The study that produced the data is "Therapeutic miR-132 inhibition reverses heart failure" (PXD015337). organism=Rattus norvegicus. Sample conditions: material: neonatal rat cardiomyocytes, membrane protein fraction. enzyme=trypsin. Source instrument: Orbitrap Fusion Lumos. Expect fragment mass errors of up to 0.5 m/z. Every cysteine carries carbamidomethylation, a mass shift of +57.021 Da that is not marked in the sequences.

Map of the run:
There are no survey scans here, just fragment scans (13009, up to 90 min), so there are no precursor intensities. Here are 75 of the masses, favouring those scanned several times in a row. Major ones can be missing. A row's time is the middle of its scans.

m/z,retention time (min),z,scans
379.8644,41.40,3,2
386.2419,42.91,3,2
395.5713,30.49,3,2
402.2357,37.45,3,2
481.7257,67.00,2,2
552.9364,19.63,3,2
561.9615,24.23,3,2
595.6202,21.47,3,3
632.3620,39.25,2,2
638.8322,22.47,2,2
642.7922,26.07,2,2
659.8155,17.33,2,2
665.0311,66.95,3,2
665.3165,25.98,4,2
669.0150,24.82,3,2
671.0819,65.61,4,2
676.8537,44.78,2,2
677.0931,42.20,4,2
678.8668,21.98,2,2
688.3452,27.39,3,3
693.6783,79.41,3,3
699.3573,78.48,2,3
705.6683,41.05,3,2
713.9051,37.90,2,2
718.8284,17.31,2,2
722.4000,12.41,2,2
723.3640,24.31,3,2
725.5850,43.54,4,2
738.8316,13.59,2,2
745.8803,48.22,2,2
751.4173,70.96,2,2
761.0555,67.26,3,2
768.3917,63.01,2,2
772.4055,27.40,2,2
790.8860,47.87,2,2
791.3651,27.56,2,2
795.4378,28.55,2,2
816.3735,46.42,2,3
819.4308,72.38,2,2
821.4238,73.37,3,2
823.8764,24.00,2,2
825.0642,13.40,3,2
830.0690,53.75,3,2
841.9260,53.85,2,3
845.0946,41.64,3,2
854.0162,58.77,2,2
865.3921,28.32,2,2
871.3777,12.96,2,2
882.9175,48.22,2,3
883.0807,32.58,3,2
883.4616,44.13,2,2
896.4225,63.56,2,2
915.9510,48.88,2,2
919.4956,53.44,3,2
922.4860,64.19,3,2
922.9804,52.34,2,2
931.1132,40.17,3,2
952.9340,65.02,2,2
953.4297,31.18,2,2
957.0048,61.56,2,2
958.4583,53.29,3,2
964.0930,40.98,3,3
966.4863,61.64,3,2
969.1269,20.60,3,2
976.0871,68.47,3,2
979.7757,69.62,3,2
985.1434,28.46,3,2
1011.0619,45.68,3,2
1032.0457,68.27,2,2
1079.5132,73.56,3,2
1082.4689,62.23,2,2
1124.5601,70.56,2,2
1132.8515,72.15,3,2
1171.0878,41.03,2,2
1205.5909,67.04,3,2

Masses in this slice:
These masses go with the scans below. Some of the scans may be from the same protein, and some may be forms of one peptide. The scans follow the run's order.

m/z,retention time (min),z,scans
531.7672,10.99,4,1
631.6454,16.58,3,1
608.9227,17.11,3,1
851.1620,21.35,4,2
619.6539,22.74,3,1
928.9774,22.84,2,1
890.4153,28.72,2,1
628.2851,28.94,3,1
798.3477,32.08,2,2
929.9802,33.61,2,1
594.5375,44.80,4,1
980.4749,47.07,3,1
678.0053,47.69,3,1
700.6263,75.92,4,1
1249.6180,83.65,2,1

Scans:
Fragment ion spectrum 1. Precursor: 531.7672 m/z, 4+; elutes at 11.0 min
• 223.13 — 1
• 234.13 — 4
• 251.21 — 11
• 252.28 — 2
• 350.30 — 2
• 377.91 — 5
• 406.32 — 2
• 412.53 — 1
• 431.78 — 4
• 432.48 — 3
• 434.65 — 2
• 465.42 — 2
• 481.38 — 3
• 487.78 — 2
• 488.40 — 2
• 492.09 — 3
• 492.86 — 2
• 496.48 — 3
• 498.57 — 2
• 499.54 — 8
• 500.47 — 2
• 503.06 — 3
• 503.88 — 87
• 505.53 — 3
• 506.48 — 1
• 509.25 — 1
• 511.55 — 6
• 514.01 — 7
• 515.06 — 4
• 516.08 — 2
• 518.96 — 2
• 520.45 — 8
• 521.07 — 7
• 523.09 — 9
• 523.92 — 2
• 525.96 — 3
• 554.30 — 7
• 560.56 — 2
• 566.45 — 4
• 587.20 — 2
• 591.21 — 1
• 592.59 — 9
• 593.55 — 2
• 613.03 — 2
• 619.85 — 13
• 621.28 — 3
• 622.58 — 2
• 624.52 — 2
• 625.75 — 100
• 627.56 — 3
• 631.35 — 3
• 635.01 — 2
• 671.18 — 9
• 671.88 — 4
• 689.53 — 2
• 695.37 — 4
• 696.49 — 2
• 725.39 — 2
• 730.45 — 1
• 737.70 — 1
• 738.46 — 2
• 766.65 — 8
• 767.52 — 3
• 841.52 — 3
Best match: IHVDKGPEEKPAQENNYR
Match probability: 0.99
Alternatives: none in contention
From: Sodium-dependent phosphate transporter 2 (Slc20a2, Q63488)
Peak labels:
251.21,b2
350.30,b3
520.45,b14+++
566.45,y4
592.59,y15+++
625.75,y16+++
671.18,y17+++
695.37,y5
696.49,y5 iso1
766.65,y13++

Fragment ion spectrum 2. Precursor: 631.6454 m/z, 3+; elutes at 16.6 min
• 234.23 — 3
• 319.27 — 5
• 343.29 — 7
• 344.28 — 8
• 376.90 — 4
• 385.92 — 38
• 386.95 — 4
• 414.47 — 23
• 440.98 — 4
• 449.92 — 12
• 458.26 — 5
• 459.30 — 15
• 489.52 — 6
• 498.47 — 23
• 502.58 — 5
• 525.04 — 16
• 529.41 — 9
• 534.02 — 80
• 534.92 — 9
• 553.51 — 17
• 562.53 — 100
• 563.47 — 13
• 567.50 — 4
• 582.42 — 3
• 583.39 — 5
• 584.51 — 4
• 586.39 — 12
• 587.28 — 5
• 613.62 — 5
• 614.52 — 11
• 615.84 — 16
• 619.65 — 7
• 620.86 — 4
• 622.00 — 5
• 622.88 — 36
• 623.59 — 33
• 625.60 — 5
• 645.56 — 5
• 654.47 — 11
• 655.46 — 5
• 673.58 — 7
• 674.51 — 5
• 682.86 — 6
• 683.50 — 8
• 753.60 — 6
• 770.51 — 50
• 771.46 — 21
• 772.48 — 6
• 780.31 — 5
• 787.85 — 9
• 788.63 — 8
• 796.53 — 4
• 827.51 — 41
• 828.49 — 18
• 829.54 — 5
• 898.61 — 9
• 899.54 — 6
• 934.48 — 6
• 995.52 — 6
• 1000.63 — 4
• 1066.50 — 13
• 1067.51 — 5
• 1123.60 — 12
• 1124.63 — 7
Best match: GERGPPGESGAAGPSGPIGSR
Match probability: 0.99
Alternatives: none in contention
From: a variant or close relative of Collagen alpha-2(I) chain (Col1a2, P02466)
Peak labels:
319.27,y3
343.29,b3
385.92,y8++
414.47,y9++
449.92,y10++
498.47,b11++
525.04,b12-H2O++
529.41,y5
534.02,b12++
553.51,b13-H2O++
562.53,b13++
586.39,y6
587.28,y6 iso1
622.00,y14++
654.47,b15++
682.86,b16++
770.51,y8
771.46,y8 iso1
780.31,b8
787.85,b18++
827.51,y9
828.49,y9 iso1
898.61,y10
899.54,y10 iso1
995.52,b11
1066.50,b12
1067.51,b12 iso1
1123.60,b13
1124.63,b13 iso1

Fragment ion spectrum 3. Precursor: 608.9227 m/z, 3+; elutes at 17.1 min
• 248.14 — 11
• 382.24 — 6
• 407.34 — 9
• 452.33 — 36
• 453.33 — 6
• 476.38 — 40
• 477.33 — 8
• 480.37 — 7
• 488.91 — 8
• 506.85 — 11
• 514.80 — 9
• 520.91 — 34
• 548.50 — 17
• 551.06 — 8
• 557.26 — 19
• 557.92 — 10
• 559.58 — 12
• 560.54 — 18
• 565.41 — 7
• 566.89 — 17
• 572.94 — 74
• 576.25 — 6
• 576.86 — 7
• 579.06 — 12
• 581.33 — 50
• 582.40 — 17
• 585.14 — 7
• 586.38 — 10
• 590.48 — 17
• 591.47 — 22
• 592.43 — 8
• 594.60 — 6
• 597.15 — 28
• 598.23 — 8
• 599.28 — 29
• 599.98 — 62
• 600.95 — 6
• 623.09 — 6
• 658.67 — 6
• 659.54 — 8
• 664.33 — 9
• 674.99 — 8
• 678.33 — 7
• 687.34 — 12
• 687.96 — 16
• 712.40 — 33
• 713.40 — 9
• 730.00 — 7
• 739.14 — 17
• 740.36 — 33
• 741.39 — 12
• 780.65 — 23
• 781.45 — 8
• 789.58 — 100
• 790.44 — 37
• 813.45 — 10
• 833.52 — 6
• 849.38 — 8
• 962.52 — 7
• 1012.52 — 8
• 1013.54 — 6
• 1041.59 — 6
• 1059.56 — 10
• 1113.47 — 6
Best match: SCTEGKGEYTMEYNR
Match probability: 0.99
Alternatives: none in contention
From: Elongation factor G, mitochondrial (Gfm1, Q07803)
Peak labels:
248.14,b2
407.34,y6++
452.33,y3
453.33,y3 iso1
488.91,y7++
506.85,b9++
548.50,b10-H2O++
557.26,b10++
572.94,y9-H2O++
581.33,y4
582.40,y4 iso1
623.09,b11++
678.33,b12-H2O++
687.34,b12++
712.40,y5
713.40,y5 iso1
730.00,y12-H2O++
739.14,y12++
780.65,y13-H2O++
789.58,y13++
813.45,y6
849.38,b8
1012.52,b9
1013.54,b9 iso1
1113.47,b10

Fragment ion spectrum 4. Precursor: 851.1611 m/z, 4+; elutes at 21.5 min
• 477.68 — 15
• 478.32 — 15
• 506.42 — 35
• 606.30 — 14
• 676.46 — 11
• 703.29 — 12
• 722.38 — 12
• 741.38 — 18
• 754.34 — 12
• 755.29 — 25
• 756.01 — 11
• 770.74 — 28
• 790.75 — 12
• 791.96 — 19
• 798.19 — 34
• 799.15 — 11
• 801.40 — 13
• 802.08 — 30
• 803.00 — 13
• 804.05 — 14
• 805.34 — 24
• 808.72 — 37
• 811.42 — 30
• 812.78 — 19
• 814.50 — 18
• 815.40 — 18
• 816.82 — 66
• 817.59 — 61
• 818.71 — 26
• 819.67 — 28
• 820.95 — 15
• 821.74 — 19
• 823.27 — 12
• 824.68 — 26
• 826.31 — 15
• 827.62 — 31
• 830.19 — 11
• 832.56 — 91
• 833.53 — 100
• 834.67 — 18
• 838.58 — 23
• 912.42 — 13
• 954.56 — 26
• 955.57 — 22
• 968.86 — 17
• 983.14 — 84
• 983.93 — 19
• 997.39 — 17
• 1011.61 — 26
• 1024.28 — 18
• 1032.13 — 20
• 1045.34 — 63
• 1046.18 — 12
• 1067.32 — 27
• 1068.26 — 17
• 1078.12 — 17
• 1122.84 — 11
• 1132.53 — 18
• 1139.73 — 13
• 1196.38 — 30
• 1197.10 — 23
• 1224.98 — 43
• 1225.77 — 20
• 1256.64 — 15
Best match: GLVGEPGPAGSKGETGNKGEPGSAGAQGPPGPSGEEGK
Match probability: 0.90
Alternatives: none in contention
From: Collagen alpha-2(I) chain (Col1a2, P02466)
Peak labels:
506.42,y11++
606.30,y6
703.29,y7
816.82,b28+++
827.62,y27+++
838.58,b19-H2O++
954.56,y10
983.14,y33+++
1011.61,y11
1078.12,y36+++
1139.73,y12 or y25-NH3++
1196.38,b27++
1224.98,b28++

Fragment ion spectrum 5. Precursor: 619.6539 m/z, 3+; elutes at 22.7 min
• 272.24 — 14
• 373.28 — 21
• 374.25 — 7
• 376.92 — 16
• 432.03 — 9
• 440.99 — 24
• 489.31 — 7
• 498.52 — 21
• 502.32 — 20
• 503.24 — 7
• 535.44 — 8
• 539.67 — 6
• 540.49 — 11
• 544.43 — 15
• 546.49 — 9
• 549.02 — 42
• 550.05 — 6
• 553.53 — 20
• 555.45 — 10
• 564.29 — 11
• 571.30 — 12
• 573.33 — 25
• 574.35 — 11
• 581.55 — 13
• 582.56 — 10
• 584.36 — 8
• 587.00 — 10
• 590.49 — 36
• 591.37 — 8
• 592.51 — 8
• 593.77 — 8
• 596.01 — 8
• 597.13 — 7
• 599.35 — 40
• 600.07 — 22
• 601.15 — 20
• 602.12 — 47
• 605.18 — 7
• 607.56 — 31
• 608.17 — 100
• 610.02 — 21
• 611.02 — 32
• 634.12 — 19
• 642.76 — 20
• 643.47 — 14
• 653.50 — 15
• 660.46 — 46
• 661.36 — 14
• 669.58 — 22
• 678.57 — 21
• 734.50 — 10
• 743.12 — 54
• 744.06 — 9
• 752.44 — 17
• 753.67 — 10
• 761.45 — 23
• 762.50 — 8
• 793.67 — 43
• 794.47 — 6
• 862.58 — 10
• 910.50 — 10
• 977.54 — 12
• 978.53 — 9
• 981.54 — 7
Best match: QRPASLVQDTTSAETPR
Match probability: 0.99
Alternatives: none in contention
From: Heme oxygenase 1 (Hmox1, P06762)
Peak labels:
272.24,y2
373.28,y3
374.25,y3 iso1
376.92,b7++
432.03,y8++ or b8-H2O++
440.99,b8++
498.52,b9++
502.32,y4
503.24,y4 iso1
549.02,b10++
553.53,y10++
573.33,y5
574.35,y5 iso1
590.49,b11-H2O++
599.35,b11++
653.50,b6
660.46,y6
661.36,y6 iso1
669.58,b13-H2O++
678.57,b13++
743.12,b14++
752.44,b7
761.45,y7
762.50,y7 iso1
793.67,b15++
862.58,b8-H2O or y8
977.54,y9
978.53,y9 iso1

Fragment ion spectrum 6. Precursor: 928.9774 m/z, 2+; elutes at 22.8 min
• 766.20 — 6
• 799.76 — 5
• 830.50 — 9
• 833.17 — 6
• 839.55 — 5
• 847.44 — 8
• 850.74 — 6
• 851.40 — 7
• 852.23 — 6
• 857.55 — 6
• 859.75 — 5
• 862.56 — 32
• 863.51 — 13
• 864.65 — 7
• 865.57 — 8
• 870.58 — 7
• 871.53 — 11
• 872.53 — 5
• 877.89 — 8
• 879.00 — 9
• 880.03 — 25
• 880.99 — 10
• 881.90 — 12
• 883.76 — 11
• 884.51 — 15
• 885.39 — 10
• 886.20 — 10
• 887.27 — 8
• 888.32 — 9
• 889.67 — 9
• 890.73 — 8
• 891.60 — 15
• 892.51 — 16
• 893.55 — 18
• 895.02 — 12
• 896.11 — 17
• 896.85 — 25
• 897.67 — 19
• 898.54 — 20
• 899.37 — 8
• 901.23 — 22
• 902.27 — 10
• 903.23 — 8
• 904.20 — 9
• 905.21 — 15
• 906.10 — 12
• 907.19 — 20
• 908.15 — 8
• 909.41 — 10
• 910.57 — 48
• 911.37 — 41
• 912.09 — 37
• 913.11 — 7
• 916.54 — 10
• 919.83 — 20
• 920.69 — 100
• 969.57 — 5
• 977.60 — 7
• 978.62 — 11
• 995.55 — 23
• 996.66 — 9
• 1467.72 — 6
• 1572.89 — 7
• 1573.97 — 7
Best match: QRPASLVQDTTSAETPR
Match probability: 0.90
Alternatives: none in contention
From: Heme oxygenase 1 (Hmox1, P06762)
Peak labels:
862.56,y8
919.83,precursor-H2O++
995.55,b9
996.66,b9 iso1
1467.72,b14-NH3
1572.89,y15
1573.97,y15 iso1

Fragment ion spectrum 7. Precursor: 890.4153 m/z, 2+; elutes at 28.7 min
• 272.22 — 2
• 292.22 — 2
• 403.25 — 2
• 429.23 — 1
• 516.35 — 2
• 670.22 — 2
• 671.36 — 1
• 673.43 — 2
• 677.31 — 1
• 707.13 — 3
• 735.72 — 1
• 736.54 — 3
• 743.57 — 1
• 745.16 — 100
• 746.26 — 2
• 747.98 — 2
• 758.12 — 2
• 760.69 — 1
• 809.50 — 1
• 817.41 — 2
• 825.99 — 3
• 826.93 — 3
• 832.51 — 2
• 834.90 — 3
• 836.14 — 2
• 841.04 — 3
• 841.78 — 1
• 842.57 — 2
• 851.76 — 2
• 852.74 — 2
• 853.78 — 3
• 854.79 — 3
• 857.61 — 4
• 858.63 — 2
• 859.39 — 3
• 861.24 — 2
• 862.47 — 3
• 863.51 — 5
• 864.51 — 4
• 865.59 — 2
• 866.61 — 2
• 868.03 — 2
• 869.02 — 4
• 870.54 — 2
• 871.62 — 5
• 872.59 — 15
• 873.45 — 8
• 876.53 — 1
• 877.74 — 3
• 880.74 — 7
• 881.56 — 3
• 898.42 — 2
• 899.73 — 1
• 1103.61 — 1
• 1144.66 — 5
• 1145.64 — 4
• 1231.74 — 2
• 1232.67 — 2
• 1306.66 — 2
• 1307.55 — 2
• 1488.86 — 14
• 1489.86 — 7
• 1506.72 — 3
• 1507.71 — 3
Best match: YQPCSPSTQEELVNK
Match probability: 0.90
Alternatives: none in contention
From: Elongation factor G, mitochondrial (Gfm1, Q07803)
Peak labels:
745.16,y13++
842.57,y7-NH3
859.39,y7
1144.66,y10
1145.64,y10 iso1
1488.86,y13
1489.86,y13 iso1

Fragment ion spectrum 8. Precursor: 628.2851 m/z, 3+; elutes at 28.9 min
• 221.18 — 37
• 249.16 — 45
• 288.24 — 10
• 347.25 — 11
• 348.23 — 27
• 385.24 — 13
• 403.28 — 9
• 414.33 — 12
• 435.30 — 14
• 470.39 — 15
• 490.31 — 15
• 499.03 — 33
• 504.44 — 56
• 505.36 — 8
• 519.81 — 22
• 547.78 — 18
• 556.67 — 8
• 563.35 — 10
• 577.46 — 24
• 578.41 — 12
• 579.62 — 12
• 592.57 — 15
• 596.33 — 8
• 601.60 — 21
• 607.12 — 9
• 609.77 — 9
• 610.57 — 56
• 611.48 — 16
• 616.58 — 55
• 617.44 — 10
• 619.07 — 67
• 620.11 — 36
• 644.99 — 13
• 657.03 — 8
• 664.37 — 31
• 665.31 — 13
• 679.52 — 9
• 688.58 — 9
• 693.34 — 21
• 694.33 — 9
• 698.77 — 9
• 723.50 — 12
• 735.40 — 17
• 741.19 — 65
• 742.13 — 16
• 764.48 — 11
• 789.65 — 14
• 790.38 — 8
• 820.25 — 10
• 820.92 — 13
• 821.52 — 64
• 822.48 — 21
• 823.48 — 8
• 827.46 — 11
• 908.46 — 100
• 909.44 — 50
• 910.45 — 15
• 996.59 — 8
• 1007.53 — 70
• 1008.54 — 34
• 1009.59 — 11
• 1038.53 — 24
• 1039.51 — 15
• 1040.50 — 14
Best match: EICPAGHGYAYSSSDIR
Match probability: 0.99
Alternatives: none in contention
From: Latent-transforming growth factor beta-binding protein 2 (Ltbp2, O35806)
Peak labels:
288.24,y2
385.24,b3-H2O or y3-H2O
403.28,y3 or b3
414.33,y7++
490.31,y4
577.46,y5
578.41,y5 iso1
601.60,b11-H2O++
610.57,b11++
644.99,b12-H2O++
657.03,y12++
664.37,y6
665.31,y6 iso1
688.58,b13-H2O++
741.19,y14++ or b14++
789.65,b15-H2O++
820.92,y15++
827.46,y7

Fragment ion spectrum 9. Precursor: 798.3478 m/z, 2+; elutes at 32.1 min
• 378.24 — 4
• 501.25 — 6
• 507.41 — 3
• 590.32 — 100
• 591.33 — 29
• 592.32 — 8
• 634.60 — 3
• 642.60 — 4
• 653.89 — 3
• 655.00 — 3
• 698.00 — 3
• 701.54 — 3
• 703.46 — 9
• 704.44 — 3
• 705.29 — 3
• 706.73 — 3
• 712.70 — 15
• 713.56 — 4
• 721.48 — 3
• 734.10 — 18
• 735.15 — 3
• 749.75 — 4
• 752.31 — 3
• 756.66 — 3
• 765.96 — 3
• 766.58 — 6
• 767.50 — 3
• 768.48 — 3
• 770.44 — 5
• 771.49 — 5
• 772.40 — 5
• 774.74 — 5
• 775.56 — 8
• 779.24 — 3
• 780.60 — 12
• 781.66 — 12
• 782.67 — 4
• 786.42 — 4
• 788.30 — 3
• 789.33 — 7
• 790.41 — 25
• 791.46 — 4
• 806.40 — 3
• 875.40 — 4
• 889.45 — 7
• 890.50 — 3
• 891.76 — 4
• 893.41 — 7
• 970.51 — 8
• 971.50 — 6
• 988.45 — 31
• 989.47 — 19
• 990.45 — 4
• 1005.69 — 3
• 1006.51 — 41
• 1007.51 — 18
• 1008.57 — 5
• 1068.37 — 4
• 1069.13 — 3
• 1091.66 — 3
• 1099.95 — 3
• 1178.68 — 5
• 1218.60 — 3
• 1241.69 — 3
Best match: DSSQSSDVSLPDCKA
Match probability: 0.99
Alternatives: none in contention
From: RT1 class I histocompatibility antigen, AA alpha chain (P16391)
Peak labels:
378.24,y3
590.32,y5
591.33,y5 iso1
592.32,b6
653.89,y12++
703.46,y6
704.44,y6 iso1
788.30,b8-H2O
790.41,y7
791.46,y7 iso1
806.40,b8
875.40,b9-H2O
889.45,y8
890.50,y8 iso1
893.41,b9
988.45,b10-H2O
1006.51,b10
1007.51,b10 iso1
1091.66,y10
1178.68,y11
1218.60,b12

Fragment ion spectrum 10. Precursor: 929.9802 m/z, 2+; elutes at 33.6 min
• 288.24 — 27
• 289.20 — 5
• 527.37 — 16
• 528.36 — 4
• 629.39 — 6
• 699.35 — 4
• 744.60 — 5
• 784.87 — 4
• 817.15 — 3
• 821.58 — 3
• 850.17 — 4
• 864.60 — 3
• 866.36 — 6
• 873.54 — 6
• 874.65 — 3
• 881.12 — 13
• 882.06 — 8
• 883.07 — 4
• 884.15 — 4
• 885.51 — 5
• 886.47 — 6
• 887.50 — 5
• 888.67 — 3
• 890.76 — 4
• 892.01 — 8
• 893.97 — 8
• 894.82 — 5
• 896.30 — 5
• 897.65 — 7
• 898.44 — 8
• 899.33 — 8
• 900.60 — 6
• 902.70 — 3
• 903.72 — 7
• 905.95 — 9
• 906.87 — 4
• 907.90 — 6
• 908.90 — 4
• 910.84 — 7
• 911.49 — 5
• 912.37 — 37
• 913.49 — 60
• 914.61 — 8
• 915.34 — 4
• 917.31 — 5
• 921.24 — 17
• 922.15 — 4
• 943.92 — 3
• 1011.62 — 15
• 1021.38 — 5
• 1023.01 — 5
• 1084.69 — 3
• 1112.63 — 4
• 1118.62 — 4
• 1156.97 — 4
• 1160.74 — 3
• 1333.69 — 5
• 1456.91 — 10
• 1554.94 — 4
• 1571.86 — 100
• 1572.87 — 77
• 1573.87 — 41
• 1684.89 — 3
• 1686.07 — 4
Best match: LLQSEESSSRLPEDIR
Match probability: 0.99
Alternatives: none in contention
From: Cytoskeleton-associated protein 4 (Ckap4, D3ZH41)
Peak labels:
288.24,y2
629.39,y5
817.15,y14++
873.54,y15++
898.44,y7
921.24,precursor-H2O++
1456.91,b13
1571.86,b14
1572.87,b14 iso1
1684.89,b15
1686.07,b15 iso1

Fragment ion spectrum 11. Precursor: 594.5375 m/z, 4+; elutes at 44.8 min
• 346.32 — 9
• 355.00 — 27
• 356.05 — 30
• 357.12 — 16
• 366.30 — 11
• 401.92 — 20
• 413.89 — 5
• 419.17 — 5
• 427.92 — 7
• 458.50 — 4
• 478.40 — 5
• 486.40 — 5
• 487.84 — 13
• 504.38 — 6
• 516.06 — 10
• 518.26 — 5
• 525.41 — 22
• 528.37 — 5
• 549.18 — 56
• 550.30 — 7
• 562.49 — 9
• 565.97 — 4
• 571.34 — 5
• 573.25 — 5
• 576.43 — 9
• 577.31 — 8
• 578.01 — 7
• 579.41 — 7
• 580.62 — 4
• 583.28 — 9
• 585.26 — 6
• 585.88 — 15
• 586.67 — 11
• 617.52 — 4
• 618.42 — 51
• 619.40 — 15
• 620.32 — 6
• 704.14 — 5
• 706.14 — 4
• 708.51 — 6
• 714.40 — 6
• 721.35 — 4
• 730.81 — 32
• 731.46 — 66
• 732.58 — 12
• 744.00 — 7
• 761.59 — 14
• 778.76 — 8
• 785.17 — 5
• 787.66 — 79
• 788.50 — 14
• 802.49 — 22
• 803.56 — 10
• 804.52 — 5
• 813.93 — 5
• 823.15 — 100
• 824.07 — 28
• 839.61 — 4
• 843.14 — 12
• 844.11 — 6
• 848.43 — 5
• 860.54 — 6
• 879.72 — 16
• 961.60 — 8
Best match: GYRQDAYDGRDYIALNEDLK
Match probability: 0.99
Alternatives: none in contention
From: RT1 class I histocompatibility antigen, AA alpha chain (P16391)
Peak labels:
346.32,b6++
366.30,y6++
401.92,y7++
486.40,y4-H2O
487.84,b12+++
504.38,y4
525.41,b13+++
549.18,b14+++
562.49,y14+++
618.42,y5
619.40,y5 iso1
704.14,y12++
730.81,b12++
731.46,y6
732.58,y6 iso1
761.59,y13++
787.66,b13++
802.49,y7
803.56,y7 iso1
823.15,b14++
843.14,y14++
879.72,b15++

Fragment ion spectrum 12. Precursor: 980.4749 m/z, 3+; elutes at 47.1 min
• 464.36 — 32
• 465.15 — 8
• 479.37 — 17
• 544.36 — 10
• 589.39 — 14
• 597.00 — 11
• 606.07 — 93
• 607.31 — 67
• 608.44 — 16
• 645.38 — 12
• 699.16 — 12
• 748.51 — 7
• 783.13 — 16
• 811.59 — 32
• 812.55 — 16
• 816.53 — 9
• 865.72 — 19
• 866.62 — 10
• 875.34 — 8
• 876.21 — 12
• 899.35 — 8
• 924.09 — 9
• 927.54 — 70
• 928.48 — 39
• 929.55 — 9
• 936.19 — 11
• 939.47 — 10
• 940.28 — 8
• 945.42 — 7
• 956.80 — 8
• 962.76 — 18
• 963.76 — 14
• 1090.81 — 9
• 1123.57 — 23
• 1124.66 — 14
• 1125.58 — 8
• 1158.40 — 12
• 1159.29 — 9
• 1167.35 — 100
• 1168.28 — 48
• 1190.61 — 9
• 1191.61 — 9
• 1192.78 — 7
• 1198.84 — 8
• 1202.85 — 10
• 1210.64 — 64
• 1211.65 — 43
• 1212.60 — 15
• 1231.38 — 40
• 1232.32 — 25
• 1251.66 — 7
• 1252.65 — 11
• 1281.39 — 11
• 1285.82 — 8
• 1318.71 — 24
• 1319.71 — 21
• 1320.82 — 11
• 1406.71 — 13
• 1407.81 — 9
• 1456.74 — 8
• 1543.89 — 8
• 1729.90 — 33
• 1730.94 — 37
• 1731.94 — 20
Best match: GPPGAVGAPGPQGFQGPAGEPGEPGQTGPAGSR
Match probability: 0.90
Alternatives: none in contention
From: Collagen alpha-2(I) chain (Col1a2, P02466)
Peak labels:
464.36,y10++
479.37,b6
544.36,y6
589.39,b8-H2O
606.07,y13++
645.38,y7
699.16,y15++
783.13,y17++
811.59,y18++
865.72,b20++
875.34,y19++
927.54,y10
928.48,y10 iso1
1167.35,y25++
1190.61,b14
1198.84,b27++
1202.85,y26++
1210.64,y13
1211.65,y13 iso1
1231.38,y27++
1318.71,b15
1319.71,b15 iso1
1543.89,b18
1729.90,b20
1730.94,b20 iso1

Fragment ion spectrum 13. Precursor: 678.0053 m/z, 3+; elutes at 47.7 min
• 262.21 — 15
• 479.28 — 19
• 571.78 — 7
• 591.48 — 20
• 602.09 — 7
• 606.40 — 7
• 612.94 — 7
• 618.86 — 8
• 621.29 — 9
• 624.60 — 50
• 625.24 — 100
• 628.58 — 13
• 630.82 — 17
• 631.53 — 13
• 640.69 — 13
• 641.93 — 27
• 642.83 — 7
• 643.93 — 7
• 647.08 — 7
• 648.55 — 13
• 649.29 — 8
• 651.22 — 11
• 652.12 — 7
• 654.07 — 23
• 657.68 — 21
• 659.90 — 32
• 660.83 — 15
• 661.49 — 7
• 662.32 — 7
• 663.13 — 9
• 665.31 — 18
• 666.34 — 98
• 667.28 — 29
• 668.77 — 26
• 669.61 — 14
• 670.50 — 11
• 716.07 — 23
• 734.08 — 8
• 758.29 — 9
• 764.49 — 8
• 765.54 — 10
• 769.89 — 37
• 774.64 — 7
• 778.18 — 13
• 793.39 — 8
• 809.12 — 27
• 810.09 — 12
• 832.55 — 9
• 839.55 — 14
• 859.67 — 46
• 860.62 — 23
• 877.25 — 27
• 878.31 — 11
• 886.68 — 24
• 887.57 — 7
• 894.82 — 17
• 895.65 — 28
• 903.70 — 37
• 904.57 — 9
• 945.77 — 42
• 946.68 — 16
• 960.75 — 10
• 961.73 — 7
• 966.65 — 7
Best match: AATATWIEAETLPDKGDSR
Match probability: 0.90
Alternatives: none in contention
From: Latent-transforming growth factor beta-binding protein 2 (Ltbp2, O35806)
Peak labels:
262.21,y2
630.82,y17+++
716.07,y13++
809.12,y14++
859.67,y15++
894.82,y16++
945.77,y17++

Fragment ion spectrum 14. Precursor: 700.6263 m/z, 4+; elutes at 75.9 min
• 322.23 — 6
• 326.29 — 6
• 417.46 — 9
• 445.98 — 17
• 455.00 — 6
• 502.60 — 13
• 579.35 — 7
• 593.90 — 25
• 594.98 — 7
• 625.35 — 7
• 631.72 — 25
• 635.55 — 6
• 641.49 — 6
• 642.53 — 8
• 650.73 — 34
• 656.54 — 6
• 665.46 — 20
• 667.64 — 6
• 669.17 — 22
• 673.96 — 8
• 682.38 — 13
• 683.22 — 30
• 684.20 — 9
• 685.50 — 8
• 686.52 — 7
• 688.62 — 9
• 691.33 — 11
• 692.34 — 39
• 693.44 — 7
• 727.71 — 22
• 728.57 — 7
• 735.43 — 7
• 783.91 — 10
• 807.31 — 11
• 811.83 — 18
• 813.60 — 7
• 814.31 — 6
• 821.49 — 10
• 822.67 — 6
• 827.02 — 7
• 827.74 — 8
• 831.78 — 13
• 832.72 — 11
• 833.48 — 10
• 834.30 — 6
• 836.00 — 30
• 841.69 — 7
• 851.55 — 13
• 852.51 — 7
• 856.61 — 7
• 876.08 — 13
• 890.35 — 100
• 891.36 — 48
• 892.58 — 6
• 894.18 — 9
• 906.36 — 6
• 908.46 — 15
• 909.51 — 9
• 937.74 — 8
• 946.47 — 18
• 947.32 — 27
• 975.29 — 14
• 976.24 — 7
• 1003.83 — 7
Best match: TNKPSRLPFLDIAPLDIGGTNQEFR
Match probability: 0.99
Alternatives: none in contention
From: Collagen alpha-2(I) chain (Col1a2, P02466)
Peak labels:
322.23,y2
579.35,y4
593.90,b16+++
650.73,b18+++
673.96,y12++
692.34,b12++
727.71,b13++
783.91,b22+++
851.55,y7
852.51,y7 iso1
876.08,b24+++
890.35,b16++
908.46,y8
909.51,y8 iso1
937.74,b17-H2O++
946.47,b17++
975.29,b18++

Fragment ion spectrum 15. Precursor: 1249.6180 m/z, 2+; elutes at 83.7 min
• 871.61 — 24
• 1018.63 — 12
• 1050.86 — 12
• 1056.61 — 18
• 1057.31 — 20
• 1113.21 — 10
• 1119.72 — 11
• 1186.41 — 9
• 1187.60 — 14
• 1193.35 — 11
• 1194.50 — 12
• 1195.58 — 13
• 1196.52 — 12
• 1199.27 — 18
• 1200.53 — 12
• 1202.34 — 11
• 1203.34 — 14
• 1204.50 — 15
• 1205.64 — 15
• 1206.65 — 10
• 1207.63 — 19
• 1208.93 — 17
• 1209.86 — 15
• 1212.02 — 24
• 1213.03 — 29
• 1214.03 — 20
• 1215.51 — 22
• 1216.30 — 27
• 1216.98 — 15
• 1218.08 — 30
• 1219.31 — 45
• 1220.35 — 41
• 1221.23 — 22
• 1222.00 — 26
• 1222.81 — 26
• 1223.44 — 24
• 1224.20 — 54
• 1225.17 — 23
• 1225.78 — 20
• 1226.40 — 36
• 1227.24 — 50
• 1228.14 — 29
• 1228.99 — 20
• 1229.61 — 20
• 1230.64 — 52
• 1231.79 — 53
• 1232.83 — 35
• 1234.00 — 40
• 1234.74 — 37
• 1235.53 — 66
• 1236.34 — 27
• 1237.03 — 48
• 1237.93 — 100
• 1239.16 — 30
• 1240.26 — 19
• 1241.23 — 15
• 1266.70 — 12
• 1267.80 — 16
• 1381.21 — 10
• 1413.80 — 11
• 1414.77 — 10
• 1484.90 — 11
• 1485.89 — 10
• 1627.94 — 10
Best match: AMALPSSGEGLAFFTFPSIDNPTK
Match probability: 0.90
Alternatives: none in contention
From: Heme oxygenase 1 (Hmox1, P06762)
Peak labels:
871.61,y8
1018.63,y9
1056.61,y20++
1113.21,y21++
1119.72,y10
1266.70,y11
1413.80,y12
1414.77,y12 iso1
1484.90,y13
1485.89,y13 iso1
1627.94,b16

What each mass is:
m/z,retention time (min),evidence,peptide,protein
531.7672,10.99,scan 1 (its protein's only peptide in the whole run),IHVDKGPEEKPAQENNYR,Slc20a2 (rests on one peptide)
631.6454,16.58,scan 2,GERGPPGESGAAGPSGPIGSR,a variant or close relative of Col1a2
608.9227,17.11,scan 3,SCTEGKGEYTMEYNR,Gfm1
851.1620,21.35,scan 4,GLVGEPGPAGSKGETGNKGEPGSAGAQGPPGPSGEEGK,Col1a2
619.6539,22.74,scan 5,QRPASLVQDTTSAETPR,Hmox1
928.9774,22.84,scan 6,QRPASLVQDTTSAETPR,Hmox1
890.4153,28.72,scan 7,YQPCSPSTQEELVNK,Gfm1
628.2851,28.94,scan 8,EICPAGHGYAYSSSDIR,Ltbp2
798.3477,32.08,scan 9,DSSQSSDVSLPDCKA,"RT1 class I histocompatibility antigen, AA alpha chain (P16391)"
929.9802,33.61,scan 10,LLQSEESSSRLPEDIR,Ckap4
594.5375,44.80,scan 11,GYRQDAYDGRDYIALNEDLK,"RT1 class I histocompatibility antigen, AA alpha chain (P16391)"
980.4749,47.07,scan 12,GPPGAVGAPGPQGFQGPAGEPGEPGQTGPAGSR,Col1a2
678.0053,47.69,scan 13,AATATWIEAETLPDKGDSR,Ltbp2
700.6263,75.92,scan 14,TNKPSRLPFLDIAPLDIGGTNQEFR,Col1a2
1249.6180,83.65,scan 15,AMALPSSGEGLAFFTFPSIDNPTK,Hmox1

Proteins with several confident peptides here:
- Scans 2, 4, 12 and 14: 4 peptides of Collagen alpha-2(I) chain (Col1a2, P02466) or of its close relatives.
- Scans 3 and 7: 2 peptides of Elongation factor G, mitochondrial (Gfm1, Q07803). These scans cover residues 705-734 of its 751 residues.
- Scans 5, 6 and 15: 2 peptides of Heme oxygenase 1 (Hmox1, P06762). These scans cover residues 154-177 and 238-254 of its 289 residues.
- Scans 8 and 13: 2 peptides of Latent-transforming growth factor beta-binding protein 2 (Ltbp2, O35806). These scans cover residues 708-724 and 761-779 of its 1764 residues.
- Scans 9 and 11: 2 peptides of RT1 class I histocompatibility antigen, AA alpha chain (P16391). These scans cover residues 136-155 and 357-371 of its 371 residues.